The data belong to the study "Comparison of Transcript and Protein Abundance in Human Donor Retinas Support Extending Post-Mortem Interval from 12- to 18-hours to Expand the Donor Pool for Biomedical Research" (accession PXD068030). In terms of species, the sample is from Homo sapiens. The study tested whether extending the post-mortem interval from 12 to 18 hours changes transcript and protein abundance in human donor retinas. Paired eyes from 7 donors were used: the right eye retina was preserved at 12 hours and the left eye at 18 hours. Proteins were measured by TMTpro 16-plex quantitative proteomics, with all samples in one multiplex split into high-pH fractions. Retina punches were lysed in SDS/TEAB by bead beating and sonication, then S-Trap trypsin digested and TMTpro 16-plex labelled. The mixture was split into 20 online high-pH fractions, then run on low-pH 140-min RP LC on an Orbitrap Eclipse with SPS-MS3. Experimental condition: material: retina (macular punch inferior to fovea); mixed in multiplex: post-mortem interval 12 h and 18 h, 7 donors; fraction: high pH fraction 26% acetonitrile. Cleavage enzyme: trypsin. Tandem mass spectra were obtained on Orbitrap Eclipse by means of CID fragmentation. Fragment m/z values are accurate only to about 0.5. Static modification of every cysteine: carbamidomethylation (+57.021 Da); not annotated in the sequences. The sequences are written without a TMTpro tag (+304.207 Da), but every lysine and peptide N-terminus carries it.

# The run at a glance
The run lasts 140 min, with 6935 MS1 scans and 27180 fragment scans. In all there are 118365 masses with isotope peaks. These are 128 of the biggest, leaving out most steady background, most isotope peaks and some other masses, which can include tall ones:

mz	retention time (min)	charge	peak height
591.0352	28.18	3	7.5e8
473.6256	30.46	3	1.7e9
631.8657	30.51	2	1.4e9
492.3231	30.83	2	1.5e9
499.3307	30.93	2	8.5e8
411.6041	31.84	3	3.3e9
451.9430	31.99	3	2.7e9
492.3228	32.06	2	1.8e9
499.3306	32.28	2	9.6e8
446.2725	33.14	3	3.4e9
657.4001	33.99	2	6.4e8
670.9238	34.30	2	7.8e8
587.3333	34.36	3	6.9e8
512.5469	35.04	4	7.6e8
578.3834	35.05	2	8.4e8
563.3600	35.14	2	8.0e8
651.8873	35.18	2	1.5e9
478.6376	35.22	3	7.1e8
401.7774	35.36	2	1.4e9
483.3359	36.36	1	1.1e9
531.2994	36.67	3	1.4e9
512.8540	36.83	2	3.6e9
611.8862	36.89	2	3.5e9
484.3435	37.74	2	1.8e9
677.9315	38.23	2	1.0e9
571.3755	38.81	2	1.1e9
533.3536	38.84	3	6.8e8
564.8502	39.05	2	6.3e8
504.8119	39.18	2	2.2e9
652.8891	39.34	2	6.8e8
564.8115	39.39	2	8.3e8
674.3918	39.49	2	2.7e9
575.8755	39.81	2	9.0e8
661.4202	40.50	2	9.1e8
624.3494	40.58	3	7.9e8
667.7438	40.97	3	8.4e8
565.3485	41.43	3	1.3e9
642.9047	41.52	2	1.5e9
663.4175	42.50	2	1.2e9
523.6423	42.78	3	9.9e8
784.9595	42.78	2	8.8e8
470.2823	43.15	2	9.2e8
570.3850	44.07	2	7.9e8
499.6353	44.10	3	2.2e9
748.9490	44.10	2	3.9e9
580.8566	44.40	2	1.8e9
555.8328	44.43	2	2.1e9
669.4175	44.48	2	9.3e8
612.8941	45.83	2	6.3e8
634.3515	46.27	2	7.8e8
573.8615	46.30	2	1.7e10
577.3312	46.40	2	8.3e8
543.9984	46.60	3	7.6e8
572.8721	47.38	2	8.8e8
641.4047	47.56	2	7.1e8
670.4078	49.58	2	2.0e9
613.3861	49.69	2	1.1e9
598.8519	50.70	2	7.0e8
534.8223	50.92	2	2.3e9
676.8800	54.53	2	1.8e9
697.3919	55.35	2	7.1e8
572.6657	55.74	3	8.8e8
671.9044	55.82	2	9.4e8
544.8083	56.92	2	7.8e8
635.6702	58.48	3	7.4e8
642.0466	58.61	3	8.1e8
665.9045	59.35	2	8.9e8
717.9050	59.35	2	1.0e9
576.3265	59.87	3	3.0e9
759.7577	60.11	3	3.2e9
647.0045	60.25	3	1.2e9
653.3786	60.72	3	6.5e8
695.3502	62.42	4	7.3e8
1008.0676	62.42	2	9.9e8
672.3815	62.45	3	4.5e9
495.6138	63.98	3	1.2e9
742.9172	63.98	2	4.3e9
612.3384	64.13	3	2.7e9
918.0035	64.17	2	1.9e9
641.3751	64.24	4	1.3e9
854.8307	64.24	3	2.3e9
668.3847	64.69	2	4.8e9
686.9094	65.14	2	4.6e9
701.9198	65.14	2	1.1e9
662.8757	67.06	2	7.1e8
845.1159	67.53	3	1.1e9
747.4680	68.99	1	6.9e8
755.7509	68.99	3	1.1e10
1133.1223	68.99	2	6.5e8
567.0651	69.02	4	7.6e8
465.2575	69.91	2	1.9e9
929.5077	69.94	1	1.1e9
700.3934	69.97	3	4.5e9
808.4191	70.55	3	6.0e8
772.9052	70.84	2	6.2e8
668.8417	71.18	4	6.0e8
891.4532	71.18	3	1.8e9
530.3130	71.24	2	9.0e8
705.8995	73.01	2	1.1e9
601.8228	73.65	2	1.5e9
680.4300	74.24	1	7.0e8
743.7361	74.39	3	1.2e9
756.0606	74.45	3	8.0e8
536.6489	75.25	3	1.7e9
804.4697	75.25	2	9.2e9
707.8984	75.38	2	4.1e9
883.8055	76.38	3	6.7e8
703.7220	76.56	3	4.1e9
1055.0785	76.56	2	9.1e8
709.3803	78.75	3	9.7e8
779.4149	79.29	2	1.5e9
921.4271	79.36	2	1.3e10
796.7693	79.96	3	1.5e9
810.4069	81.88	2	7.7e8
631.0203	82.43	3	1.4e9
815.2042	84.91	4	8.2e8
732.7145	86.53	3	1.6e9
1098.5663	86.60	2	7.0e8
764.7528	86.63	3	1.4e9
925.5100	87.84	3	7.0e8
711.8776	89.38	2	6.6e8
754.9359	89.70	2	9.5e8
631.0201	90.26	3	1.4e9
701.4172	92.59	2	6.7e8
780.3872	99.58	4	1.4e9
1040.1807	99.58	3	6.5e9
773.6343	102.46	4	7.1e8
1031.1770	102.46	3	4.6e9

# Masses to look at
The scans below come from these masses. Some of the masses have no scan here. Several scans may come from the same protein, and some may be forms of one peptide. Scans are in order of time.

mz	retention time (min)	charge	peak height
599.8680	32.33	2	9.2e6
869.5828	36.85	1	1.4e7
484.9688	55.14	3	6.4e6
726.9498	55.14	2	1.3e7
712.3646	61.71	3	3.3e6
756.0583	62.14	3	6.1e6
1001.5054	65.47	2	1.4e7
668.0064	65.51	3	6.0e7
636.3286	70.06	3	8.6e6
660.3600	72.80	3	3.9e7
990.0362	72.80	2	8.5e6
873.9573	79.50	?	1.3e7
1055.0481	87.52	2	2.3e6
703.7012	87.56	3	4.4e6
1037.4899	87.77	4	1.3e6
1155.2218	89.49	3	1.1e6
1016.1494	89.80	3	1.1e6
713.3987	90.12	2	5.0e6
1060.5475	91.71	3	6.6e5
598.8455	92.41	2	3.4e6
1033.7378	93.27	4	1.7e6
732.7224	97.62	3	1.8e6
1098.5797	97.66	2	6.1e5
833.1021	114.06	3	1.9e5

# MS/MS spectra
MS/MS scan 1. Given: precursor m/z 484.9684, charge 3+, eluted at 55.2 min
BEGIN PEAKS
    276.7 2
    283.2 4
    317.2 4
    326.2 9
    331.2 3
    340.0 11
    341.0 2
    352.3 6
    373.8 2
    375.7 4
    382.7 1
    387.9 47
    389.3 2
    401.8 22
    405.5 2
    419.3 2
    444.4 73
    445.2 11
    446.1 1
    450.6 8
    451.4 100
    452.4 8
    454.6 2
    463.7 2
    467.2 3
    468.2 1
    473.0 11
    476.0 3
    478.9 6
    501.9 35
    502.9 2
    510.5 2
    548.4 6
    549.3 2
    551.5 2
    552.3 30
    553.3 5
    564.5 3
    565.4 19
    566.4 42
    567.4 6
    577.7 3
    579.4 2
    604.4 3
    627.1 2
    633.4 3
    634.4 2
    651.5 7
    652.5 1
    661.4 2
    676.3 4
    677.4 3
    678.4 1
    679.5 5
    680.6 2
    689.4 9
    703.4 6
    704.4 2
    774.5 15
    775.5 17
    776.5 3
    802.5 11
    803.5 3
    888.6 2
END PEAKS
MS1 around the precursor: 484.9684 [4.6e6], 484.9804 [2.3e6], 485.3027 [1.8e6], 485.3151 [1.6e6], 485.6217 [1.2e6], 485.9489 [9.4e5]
Candidate: VAEVALDK
Confidence: very strong, 99%
From: Thialysine N-epsilon-acetyltransferase (SAT2, Q96F10)
Peaks accounted for: b4++ 352.3; y4++ 375.7; b5++ 387.9; b6++ 444.4; y1+ 451.4; y1+ 13C 452.4; b7++ 501.9; y2-H2O+ 548.4; y2+ 566.4; y2+ 13C 567.4; b3+ 604.4; y3-H2O+ 661.4; y3+ 679.5; y3+ 13C 680.6; b4+ 703.4; b4+ 13C 704.4; b5+ 774.5

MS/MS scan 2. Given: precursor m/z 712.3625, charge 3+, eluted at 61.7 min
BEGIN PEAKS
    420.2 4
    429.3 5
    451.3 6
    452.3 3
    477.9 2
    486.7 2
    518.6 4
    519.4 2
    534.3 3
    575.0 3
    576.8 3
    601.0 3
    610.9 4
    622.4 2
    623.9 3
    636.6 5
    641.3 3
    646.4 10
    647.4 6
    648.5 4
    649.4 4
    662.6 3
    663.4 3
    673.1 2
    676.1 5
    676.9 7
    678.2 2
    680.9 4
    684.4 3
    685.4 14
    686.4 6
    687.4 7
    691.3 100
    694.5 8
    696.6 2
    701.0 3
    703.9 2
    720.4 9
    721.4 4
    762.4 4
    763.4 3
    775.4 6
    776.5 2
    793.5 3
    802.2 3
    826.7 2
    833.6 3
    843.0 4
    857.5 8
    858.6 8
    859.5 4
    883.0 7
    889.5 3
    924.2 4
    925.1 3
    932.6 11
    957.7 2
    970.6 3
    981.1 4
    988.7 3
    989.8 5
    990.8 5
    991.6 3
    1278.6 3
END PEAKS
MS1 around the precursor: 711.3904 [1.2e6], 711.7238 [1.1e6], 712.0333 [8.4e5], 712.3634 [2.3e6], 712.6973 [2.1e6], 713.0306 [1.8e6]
Candidate: DGGLQNM(ox)ELHGMIMLR
Confidence: very strong, 99%
From: Coatomer subunit delta (ARCN1, P48444)
Peaks accounted for: b1+ 420.2; b3+ 534.3; y10++ 623.9; y5-NH3+ 646.4; y11++ 680.9; y6+ 720.4; y6+ 13C 721.4; b5+ 775.4; b5+ 13C 776.5; y7+ 857.5; b6+ 889.5; y8+ 970.6; b9+ 1278.6

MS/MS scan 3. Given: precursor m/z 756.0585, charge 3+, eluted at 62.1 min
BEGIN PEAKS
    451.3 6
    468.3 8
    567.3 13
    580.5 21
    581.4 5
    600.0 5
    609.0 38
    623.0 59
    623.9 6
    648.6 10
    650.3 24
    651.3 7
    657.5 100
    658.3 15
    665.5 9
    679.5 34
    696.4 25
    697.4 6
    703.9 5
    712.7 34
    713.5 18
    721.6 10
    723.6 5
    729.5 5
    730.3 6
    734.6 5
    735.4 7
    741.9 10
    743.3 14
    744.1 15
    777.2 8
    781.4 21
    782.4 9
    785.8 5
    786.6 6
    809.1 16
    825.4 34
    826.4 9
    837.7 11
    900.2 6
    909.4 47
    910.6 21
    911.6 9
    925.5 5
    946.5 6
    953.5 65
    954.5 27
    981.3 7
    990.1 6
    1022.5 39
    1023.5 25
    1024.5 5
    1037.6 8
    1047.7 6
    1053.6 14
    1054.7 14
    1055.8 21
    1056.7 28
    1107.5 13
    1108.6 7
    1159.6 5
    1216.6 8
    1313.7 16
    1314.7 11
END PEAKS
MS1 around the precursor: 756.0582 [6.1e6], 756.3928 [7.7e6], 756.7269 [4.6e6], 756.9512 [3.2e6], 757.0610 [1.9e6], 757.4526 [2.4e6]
Candidate: YVEEQPGHLQMGFASIR
Confidence: very strong, 99%
From: MICOS complex subunit MIC27 (APOOL, Q6UXV4)
Peaks accounted for: b1+ 468.3; b2+ 567.3; y10++ 580.5; y11++ 609.0; b8++ 623.0; y6+ 650.3; y6+ 13C 651.3; y12++ 657.5; b9++ 679.5; b3+ 696.4; b3+ 13C 697.4; y13++ 721.6; b10-H2O++ 734.6; b10++ 743.3; y7+ 781.4; y7+ 13C 782.4; b11++ 809.1; b4+ 825.4; b4+ 13C 826.4; b12++ 837.7; y8+ 909.4; y8+ 13C 910.6; a5+ 925.5; b14++ 946.5; b5+ 953.5; b5+ 13C 954.5; b15++ 990.1; y9+ 1022.5; y9+ 13C 1023.5; b16-H2O++ 1037.6; b7+ 1107.5; b7+ 13C 1108.6; y10+ 1159.6; y11+ 1216.6; y12+ 1313.7; y12+ 13C 1314.7

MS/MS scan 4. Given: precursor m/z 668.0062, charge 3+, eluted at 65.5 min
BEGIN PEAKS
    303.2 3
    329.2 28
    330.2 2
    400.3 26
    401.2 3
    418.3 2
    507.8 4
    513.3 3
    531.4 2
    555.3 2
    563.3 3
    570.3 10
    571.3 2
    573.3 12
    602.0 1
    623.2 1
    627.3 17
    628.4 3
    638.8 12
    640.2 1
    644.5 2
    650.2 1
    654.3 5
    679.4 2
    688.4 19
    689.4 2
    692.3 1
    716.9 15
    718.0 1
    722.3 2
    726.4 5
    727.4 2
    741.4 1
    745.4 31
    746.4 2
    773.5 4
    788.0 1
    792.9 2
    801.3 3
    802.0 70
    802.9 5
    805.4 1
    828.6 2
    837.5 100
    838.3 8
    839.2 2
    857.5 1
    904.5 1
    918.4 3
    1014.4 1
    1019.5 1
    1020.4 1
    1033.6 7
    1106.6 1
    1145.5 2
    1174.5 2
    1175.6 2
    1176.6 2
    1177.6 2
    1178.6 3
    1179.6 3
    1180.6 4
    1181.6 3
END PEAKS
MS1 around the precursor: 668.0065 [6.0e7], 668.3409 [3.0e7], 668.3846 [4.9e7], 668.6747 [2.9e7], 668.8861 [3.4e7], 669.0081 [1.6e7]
Candidate: SYVSSGEMMVGGLAPGR
Confidence: very strong, 99%
From: Glial fibrillary acidic protein (GFAP, P14136)
Peaks accounted for: y3+ 329.2; y4+ 400.3; y4+ 13C 401.2; y5+ 513.3; y6+ 570.3; y6+ 13C 571.3; b8++ 573.3; y7+ 627.3; y7+ 13C 628.4; b9++ 638.8; b3+ 654.3; b10++ 688.4; b11++ 716.9; y8+ 726.4; y8+ 13C 727.4; b12++ 745.4; b13++ 802.0; b14++ 837.5; y9+ 857.5; b8+ 1145.5

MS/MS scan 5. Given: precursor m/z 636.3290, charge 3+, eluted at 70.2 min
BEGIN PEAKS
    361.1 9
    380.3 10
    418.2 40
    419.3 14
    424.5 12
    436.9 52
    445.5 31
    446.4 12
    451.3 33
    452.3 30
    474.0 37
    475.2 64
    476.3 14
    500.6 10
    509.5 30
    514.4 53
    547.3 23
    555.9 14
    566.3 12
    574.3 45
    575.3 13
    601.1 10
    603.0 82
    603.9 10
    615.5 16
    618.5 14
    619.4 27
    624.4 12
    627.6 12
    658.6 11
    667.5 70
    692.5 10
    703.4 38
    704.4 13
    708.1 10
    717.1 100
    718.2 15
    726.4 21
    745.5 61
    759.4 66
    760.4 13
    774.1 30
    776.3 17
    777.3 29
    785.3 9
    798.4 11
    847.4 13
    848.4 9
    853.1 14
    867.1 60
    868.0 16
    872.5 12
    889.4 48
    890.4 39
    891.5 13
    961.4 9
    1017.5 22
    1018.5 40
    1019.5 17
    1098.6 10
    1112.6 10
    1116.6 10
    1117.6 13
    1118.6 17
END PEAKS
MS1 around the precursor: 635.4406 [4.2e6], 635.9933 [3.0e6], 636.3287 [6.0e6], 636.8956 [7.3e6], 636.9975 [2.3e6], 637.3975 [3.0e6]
Candidate: AAADGSLQWEVGGWR
Confidence: very strong, 99%
From: RUS family member 1 (RUSF1, Q96GQ5)
Peaks accounted for: y2+ 361.1; y3+ 418.2; y7++ or b7++ 445.5; y4+ 475.2; y4+ 13C 476.3; y8++ or b8++ 509.5; y9++ 566.3; y5+ 574.3; y5+ 13C 575.3; b9++ 603.0; b10++ 667.5; y6+ 703.4; y6+ 13C 704.4; b11++ 717.1; b12++ 745.5; b6-H2O+ 759.4; b6-H2O+ 13C 760.4; b13++ 774.1; b6+ 777.3; b14++ 867.1; b7-H2O+ or y7-NH3+ 872.5; y7+ 889.4; y8+ 1017.5; b8+ 1018.5; b8+ 13C 1019.5

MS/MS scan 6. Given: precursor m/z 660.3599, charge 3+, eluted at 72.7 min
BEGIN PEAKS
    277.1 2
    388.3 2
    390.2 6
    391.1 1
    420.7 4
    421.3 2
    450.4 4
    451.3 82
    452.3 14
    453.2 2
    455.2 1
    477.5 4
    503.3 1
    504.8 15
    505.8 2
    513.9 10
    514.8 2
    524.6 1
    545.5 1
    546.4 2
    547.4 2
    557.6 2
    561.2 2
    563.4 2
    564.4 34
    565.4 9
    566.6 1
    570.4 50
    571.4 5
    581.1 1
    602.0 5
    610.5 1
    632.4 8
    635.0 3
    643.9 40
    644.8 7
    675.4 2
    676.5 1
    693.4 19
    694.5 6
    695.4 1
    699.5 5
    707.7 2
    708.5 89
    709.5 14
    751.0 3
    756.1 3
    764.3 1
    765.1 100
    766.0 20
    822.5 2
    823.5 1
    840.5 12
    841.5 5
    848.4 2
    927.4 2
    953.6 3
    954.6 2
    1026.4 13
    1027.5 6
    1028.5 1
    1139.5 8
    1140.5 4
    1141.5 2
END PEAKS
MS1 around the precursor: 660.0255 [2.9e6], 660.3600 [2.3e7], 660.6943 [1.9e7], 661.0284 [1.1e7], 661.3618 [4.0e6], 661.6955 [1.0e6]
Candidate: DM(ox)DSGTVLFEIK
Confidence: very strong, 98%
From: Protein unc-119 homolog A (UNC119, Q13432)
Peaks accounted for: y4++ 420.7; y1+ 451.3; y1+ 13C 452.3; b7-H2O++ 504.8; b7++ 513.9; y2-NH3+ 547.4; b8-H2O++ 561.2; y2+ 564.4; y2+ 13C 565.4; b8++ 570.4; b9++ 643.9; y3-H2O+ 675.4; y3-H2O+ 13C 676.5; y3+ 693.4; y3+ 13C 694.5; b10-H2O++ 699.5; b10++ 708.5; b11-H2O++ 756.1; b11++ 765.1; y4+ 840.5; y4+ 13C 841.5; b6+ 927.4; y5+ 953.6; y5+ 13C 954.6; b7+ 1026.4; b7+ 13C 1027.5; b8+ 1139.5; b8+ 13C 1140.5

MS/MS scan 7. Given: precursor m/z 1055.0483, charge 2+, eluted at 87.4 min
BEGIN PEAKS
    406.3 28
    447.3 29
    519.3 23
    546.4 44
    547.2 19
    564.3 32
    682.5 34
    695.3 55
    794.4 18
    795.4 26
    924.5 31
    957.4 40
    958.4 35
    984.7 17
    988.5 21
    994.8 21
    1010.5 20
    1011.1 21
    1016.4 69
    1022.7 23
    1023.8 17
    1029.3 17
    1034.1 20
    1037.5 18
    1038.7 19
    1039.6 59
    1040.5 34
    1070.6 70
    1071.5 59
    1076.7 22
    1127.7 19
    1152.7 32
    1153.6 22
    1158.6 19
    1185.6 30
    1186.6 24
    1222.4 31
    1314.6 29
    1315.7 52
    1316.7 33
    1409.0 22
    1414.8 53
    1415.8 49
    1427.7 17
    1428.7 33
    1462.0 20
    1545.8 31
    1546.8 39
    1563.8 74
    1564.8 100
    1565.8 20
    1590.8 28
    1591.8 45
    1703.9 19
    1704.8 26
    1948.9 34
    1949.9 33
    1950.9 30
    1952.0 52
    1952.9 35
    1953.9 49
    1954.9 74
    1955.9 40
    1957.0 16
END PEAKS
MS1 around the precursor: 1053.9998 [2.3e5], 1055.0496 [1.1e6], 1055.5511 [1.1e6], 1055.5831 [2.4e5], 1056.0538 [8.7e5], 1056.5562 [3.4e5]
Candidate: TIYLEDIYVMPEYR
Confidence: very strong, 99%
From: Thialysine N-epsilon-acetyltransferase (SAT2, Q96F10)
Peaks accounted for: b1+ 406.3; b2+ 519.3; y4+ 564.3; b3+ 682.5; y5+ 695.3; y6+ 794.4; b4+ 795.4; b5+ 924.5; y7+ 957.4; b6+ 1039.6; b6+ 13C 1040.5; y8+ 1070.6; y8+ 13C 1071.5; b7+ 1152.7; b7+ 13C 1153.6; y9+ 1185.6; y9+ 13C 1186.6; y10+ 1314.6; b8+ 1315.7; b8+ 13C 1316.7; b9+ 1414.8; b9+ 13C 1415.8; y11+ 1427.7; b10+ 1545.8; y12+ 1590.8; y13+ 1703.9

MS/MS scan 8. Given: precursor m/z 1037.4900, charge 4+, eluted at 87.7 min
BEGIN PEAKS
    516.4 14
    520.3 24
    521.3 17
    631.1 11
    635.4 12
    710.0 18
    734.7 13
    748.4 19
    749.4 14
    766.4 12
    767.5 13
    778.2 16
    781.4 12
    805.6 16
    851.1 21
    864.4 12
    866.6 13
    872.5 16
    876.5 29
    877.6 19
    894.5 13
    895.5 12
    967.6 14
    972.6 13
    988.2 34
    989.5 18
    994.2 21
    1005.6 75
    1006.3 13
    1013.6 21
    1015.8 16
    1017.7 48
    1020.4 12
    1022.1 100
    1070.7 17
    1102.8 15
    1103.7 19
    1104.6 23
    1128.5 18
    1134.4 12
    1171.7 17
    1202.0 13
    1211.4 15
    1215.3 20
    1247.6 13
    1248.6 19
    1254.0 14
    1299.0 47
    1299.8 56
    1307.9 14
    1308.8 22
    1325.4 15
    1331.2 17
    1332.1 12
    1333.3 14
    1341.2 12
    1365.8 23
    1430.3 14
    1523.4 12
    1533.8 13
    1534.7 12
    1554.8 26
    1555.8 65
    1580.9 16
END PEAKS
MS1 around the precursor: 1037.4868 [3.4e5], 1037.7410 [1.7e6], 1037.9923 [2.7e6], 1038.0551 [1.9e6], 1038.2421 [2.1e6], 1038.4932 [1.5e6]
Candidate: EGSGIGAIDSNLDWSHNFTNM(ox)LGYTDHQFTELTR
Confidence: very strong, 99%
From: Citrate synthase, mitochondrial (CS, O75390)
Peaks accounted for: y8++ 516.4; b4+ 635.4; b5+ 748.4; y6+ 766.4; y19+++ 781.4; b6+ 805.6; y14++ 864.4; b7+ 876.5; b7+ 13C 877.6; y7+ 894.5; b8+ 989.5; y8-H2O+ 1013.6; b9+ 1104.6; y10+ 1247.6; y21++ 1307.9; b13+ 1533.8; b13+ 13C 1534.7; y13+ 1580.9

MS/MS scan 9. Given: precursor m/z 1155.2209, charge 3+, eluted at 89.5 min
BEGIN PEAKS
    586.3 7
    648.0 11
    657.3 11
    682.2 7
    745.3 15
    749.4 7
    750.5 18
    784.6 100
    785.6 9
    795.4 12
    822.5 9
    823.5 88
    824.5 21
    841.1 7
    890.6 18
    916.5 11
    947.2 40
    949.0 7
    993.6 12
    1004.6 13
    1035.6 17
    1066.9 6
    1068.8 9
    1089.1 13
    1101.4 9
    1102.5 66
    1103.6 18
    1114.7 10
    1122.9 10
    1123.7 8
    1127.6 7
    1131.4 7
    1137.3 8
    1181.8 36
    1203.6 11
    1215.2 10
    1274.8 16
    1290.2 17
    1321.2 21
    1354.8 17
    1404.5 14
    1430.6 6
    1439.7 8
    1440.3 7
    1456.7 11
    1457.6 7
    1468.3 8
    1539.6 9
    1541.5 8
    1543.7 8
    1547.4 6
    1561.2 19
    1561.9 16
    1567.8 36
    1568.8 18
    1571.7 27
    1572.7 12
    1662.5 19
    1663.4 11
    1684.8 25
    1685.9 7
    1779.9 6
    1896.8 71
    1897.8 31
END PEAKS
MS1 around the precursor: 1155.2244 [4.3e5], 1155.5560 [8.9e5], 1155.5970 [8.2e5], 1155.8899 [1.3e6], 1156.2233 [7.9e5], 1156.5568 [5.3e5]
Candidate: AM(ox)TEYWPQEDPDIPCMDAGLPFQK
Confidence: strong, 90%
From: MAGUK p55 subfamily member 4 (MPP4, Q96JB8)
Peaks accounted for: y11++ 784.6; y4+ 823.5; y4+ 13C 824.5; y12++ 841.1; b5+ 916.5; y14++ 947.2; b13++ 949.0; y6+ 993.6; y15++ 1004.6; b6+ 1102.5; b6+ 13C 1103.6; y18++ 1181.8; y19++ 1274.8; b20++ 1321.2; b9-NH3+ 1439.7; b9+ 1456.7; b9+ 13C 1457.6; a10+ 1543.7; y11+ 1567.8; y11+ 13C 1568.8; b10+ 1571.7; b10+ 13C 1572.7; b13+ 1896.8; b13+ 13C 1897.8

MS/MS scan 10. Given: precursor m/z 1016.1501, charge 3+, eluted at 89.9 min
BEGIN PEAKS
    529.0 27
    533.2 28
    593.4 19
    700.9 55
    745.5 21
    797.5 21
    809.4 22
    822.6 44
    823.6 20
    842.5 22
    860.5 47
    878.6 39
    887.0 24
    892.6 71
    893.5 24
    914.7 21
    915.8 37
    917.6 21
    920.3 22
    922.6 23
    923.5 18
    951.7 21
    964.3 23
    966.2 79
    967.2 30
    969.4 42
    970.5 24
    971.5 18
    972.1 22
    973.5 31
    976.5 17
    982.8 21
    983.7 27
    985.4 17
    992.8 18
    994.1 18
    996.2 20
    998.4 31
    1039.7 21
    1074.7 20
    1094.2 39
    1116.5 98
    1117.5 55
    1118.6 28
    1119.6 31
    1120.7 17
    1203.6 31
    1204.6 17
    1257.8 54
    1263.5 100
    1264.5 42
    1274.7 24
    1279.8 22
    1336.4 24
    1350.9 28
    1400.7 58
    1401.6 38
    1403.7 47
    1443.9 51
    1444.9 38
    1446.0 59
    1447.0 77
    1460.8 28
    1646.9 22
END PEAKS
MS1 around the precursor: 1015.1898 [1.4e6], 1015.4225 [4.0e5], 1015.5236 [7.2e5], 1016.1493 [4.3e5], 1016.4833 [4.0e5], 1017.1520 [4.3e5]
Candidate: ALGAQDLTEAEGWHFFCFQ(deam)GEATR
Confidence: very strong, 98%
From: Thialysine N-epsilon-acetyltransferase (SAT2, Q96F10)
Peaks accounted for: y5+ 533.2; y11++ 700.9; b5+ 745.5; y7+ 809.4; y13++ 822.6; b6-H2O+ 842.5; b6+ 860.5; y14++ 887.0; b14++ 892.6; y15++ 922.6; b15++ 966.2; y8+ 969.4; y8+ 13C 970.5; b7+ 973.5; b16++ 1039.7; b8+ 1074.7; y18++ 1094.2; y9+ 1116.5; y9+ 13C 1117.5; b17++ 1119.6; b9+ 1203.6; b9+ 13C 1204.6; b19++ 1257.8; y10+ 1263.5; y10+ 13C 1264.5; b10+ 1274.7; y22++ 1279.8; y23++ 1336.4; b21++ 1350.9; y11+ 1400.7; y11+ 13C 1401.6; b11+ 1403.7; b12+ 1460.8; b13+ 1646.9

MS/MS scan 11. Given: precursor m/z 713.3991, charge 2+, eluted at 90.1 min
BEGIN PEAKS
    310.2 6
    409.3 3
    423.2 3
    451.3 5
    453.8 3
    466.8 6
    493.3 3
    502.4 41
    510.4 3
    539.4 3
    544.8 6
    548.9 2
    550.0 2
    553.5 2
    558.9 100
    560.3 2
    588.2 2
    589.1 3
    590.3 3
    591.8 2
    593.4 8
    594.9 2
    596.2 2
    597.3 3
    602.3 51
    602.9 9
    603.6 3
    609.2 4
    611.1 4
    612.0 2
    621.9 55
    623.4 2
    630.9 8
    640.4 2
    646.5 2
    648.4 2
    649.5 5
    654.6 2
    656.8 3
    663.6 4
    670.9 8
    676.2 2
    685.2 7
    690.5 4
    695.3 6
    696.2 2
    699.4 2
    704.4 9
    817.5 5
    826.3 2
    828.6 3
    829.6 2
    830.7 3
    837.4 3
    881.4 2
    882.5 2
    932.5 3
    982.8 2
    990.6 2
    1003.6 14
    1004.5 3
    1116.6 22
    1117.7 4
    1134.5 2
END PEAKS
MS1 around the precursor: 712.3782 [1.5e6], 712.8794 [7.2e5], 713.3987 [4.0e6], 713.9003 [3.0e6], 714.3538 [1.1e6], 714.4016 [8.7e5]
Candidate: ATINIDAISGF
Confidence: strong, 90%
From: Fas apoptotic inhibitory molecule 1 (FAIM, Q9NVQ4)
Peaks accounted for: y3+ 310.2; y4+ 423.2; b3+ 590.3; y6+ 609.2; b4+ 704.4; b5+ 817.5; b7+ 1003.6; b7+ 13C 1004.5; b8+ 1116.6; b8+ 13C 1117.7

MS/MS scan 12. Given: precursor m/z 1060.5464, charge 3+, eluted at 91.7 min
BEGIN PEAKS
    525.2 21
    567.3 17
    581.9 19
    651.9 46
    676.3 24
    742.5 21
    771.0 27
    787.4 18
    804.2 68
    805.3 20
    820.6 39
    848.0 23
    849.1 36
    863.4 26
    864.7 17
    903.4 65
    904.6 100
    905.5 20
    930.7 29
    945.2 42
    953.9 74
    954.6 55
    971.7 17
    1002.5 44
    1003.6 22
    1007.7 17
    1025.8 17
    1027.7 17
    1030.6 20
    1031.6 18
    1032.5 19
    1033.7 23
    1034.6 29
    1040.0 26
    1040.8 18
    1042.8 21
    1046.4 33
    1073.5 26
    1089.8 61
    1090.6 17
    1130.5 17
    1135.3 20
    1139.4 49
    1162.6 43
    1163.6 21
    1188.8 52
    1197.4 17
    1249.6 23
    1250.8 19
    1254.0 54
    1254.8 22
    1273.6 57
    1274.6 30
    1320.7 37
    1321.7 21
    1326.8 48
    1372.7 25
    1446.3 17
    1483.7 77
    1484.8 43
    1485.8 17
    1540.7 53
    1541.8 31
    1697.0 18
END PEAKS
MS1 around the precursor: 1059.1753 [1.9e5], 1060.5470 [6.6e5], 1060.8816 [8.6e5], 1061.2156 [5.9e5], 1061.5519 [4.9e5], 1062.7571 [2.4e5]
Candidate: DFPGAAGEISAYGPGLVSIAVVQDGDGR(cit)R
Confidence: strong, 85%
From: Band 4.1-like protein 2 (EPB41L2, O43491)
Peaks accounted for: b8++ 525.2; b2+ 567.3; b9++ 581.9; y6+ 676.3; b12++ 742.5; b13++ 771.0; y7+ 804.2; y7+ 13C 805.3; y16++ 820.6; b15++ 848.0; y17++ 849.1; b6+ 863.4; y8+ 903.4; b16++ 904.6; y18++ 930.7; b17-H2O++ 945.2; b17++ 953.9; y9+ 1002.5; y9+ 13C 1003.6; y10+ 1073.5; b20++ 1089.8; b21++ 1139.4; b9+ 1162.6; b9+ 13C 1163.6; b22++ 1188.8; b10+ 1249.6; b10+ 13C 1250.8; y12+ 1273.6; y12+ 13C 1274.6; b11+ 1320.7; b11+ 13C 1321.7; y13+ 1372.7; b12+ 1483.7; b12+ 13C 1484.8; b13+ 1540.7; b13+ 13C 1541.8; y17+ 1697.0

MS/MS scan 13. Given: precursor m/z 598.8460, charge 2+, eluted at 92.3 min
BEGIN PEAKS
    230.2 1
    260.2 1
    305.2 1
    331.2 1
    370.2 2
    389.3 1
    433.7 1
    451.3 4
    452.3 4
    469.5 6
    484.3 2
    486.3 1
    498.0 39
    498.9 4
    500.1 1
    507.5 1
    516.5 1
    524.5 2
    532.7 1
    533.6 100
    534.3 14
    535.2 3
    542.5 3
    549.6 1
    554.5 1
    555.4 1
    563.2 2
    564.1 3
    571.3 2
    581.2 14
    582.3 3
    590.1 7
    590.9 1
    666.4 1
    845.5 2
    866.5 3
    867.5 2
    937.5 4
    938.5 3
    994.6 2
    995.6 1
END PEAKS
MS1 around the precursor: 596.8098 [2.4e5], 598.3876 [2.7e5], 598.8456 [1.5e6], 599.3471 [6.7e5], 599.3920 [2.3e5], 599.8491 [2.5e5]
Candidate: VDFSLAGAL
Confidence: moderate, 75%
From: Glial fibrillary acidic protein (GFAP, P14136), if the peptide is right
Peaks accounted for: parent-H2O++ 590.1; b5+ 866.5; b6+ 937.5

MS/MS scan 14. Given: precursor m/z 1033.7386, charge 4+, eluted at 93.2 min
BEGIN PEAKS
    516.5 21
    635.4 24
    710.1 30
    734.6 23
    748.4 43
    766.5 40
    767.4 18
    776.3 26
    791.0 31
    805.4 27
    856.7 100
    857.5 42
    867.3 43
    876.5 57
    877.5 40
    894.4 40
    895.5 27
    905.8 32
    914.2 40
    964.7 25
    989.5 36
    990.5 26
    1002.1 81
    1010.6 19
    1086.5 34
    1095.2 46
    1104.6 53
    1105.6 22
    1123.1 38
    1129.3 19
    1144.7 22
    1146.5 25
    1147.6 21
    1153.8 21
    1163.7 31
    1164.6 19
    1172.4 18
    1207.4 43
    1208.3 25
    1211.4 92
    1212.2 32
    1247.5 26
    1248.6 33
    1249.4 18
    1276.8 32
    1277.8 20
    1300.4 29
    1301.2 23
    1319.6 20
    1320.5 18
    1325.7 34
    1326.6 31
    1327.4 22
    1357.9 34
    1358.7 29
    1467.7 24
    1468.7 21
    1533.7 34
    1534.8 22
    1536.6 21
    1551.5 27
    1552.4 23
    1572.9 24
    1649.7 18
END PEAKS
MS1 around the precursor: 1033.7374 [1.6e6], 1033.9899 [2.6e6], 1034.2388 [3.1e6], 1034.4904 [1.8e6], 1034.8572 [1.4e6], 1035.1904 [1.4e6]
Against scan 8, the neutral mass is about 15.01 Da lighter. The peaks in common include that scan's b7+, b8+, b9+, b13+, y6+, y7+, y8++ and y10+. Shifted by that mass, divided by the ion's charge: scan 8's y19+++ to 776.3, y21++ to 1300.4.
Candidate: EGSGIGAIDSNLDWSHNFTN(deam)MLGYTDHQFTELTR
Confidence: strong, 85%
Could also be: EGSGIGAIDSNLDWSHN(deam)FTNMLGYTDHQFTELTR, very weak, 15%
Same sequence; the site is what is uncertain.
From: Citrate synthase, mitochondrial (CS, O75390)
Fragments explained for the leading candidate: y8++ 516.5; b4+ 635.4; y12++ 734.6; b5+ 748.4; y6+ 766.5; y6+ 13C 767.4; y19+++ 776.3; y13++ 791.0; b6+ 805.4; y21+++ 867.3; b7+ 876.5; b7+ 13C 877.5; y7+ 894.4; y7+ 13C 895.5; y16++ 964.7; b8+ 989.5; b8+ 13C 990.5; y18++ 1095.2; b9+ 1104.6; b9+ 13C 1105.6; b19-H2O++ 1144.7; y9+ 1146.5; y9+ 13C 1147.6; b19++ 1153.8; y19++ 1163.7; y20++ 1207.4; b20++ 1211.4; y10+ 1247.5; b31+++ 1248.6; b21++ 1276.8; y21++ 1300.4; y22++ 1357.9; y12+ 1467.7; y12+ 13C 1468.7; b13+ 1533.7; b13+ 13C 1534.8; b26++ 1551.5

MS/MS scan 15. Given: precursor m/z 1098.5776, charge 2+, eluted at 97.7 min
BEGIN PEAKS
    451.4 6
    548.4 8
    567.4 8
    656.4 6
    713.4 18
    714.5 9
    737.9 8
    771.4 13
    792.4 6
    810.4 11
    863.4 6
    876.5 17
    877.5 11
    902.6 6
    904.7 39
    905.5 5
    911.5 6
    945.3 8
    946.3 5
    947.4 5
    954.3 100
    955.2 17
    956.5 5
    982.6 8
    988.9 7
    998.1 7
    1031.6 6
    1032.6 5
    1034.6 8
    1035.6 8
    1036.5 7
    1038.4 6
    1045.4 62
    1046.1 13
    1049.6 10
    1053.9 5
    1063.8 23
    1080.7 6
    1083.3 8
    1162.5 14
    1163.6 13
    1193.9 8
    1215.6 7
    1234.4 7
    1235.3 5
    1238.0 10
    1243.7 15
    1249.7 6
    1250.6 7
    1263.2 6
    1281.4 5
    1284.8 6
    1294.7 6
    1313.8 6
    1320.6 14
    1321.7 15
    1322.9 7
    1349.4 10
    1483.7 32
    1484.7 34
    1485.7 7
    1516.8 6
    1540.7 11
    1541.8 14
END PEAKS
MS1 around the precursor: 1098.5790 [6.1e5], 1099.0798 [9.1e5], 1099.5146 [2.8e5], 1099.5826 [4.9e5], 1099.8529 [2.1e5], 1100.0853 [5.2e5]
Compared with scan 12, this peptide measures about 983.48 Da lighter. The peaks in common include that scan's b2+, b6+, b9+, b10+, b11+, b12+ and b13+. Moved by the same mass: that scan's y17+ to 713.4 (y8+ here).
Candidate: DFPGAAGEISAYGPGLVSIA
Confidence: strong, 90%
From: Band 4.1-like protein 2 (EPB41L2, O43491)
Peaks accounted for: b2+ 567.4; y7+ 656.4; y8+ 713.4; y8+ 13C 714.5; b5+ 792.4; b6+ 863.4; y9+ 876.5; y9+ 13C 877.5; b7-H2O+ 902.6; y10+ 947.4; b8-H2O+ 1031.6; y11+ 1034.6; b8+ 1049.6; b9+ 1162.5; b9+ 13C 1163.6; b10+ 1249.7; b11+ 1320.6; b12+ 1483.7; b12+ 13C 1484.7; b13+ 1540.7

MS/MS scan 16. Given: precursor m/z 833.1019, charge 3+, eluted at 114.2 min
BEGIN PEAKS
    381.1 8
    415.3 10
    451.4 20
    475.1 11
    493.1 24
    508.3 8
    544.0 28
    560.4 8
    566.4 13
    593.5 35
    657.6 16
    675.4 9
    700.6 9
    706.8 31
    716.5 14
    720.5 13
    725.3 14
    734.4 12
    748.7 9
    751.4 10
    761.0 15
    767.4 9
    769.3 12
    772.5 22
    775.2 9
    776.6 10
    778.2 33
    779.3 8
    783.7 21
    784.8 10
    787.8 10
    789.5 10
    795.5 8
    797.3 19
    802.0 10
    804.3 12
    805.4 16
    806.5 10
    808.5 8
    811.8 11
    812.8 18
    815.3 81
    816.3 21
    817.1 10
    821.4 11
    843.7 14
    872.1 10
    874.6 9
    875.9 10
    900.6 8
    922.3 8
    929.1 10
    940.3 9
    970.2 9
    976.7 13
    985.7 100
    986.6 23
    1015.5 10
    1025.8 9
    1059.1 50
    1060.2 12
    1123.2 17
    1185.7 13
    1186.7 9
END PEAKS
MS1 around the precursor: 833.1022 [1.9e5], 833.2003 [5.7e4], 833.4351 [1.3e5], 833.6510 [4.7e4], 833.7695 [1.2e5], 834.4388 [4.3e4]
Candidate: QVIALADAVEENQGNLFQSF
Confidence: strong, 90%
From: Protein PTHB1 (BBS9, Q3SYG4)
Peaks accounted for: y3+ 381.1; b9++ 593.5; b4+ 716.5; y7-NH3+ 795.5; b13++ 843.7; b14++ 872.1; b6+ 900.6; b15++ 929.1; y8+ 940.3; b16++ 985.7; b7+ 1015.5; b17++ 1059.1; b18++ 1123.2; b9+ 1185.7; b9+ 13C 1186.7

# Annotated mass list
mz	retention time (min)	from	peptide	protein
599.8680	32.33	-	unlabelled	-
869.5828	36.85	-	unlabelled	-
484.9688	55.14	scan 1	VAEVALDK	SAT2
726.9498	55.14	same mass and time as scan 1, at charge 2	VAEVALDK	SAT2
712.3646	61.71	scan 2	DGGLQNM(ox)ELHGMIMLR	ARCN1
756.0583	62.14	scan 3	YVEEQPGHLQMGFASIR	APOOL
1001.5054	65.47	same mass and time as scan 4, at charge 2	SYVSSGEMMVGGLAPGR	GFAP
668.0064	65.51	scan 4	SYVSSGEMMVGGLAPGR	GFAP
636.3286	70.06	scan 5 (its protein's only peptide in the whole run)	AAADGSLQWEVGGWR	RUSF1 (rests on one peptide)
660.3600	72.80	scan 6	DM(ox)DSGTVLFEIK	UNC119
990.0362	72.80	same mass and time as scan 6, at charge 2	DM(ox)DSGTVLFEIK	UNC119
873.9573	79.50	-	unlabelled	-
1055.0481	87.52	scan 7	TIYLEDIYVMPEYR	SAT2
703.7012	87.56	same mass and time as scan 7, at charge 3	TIYLEDIYVMPEYR	SAT2
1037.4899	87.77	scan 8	EGSGIGAIDSNLDWSHNFTNM(ox)LGYTDHQFTELTR	CS
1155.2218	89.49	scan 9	AM(ox)TEYWPQEDPDIPCMDAGLPFQK	MPP4
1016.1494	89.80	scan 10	ALGAQDLTEAEGWHFFCFQ(deam)GEATR	SAT2
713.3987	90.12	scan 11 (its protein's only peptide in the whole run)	ATINIDAISGF	FAIM (rests on one peptide)
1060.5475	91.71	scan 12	DFPGAAGEISAYGPGLVSIAVVQDGDGR(cit)R	EPB41L2
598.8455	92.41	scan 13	VDFSLAGAL (uncertain)	GFAP, if the peptide is right
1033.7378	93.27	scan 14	EGSGIGAIDSNLDWSHNFTN(deam)MLGYTDHQFTELTR (site uncertain)	CS
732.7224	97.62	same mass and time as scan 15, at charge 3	DFPGAAGEISAYGPGLVSIA	EPB41L2
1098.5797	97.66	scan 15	DFPGAAGEISAYGPGLVSIA	EPB41L2
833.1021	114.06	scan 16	QVIALADAVEENQGNLFQSF	BBS9

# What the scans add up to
- Scans 1, 7 and 10: 3 peptides of Thialysine N-epsilon-acetyltransferase (SAT2, Q96F10). These scans cover residues 88-101, 113-120 and 142-165 of its 170 residues.
- Scans 12 and 15: 2 peptides of Band 4.1-like protein 2 (EPB41L2, O43491). These scans cover residues 566-594 of its 1005 residues.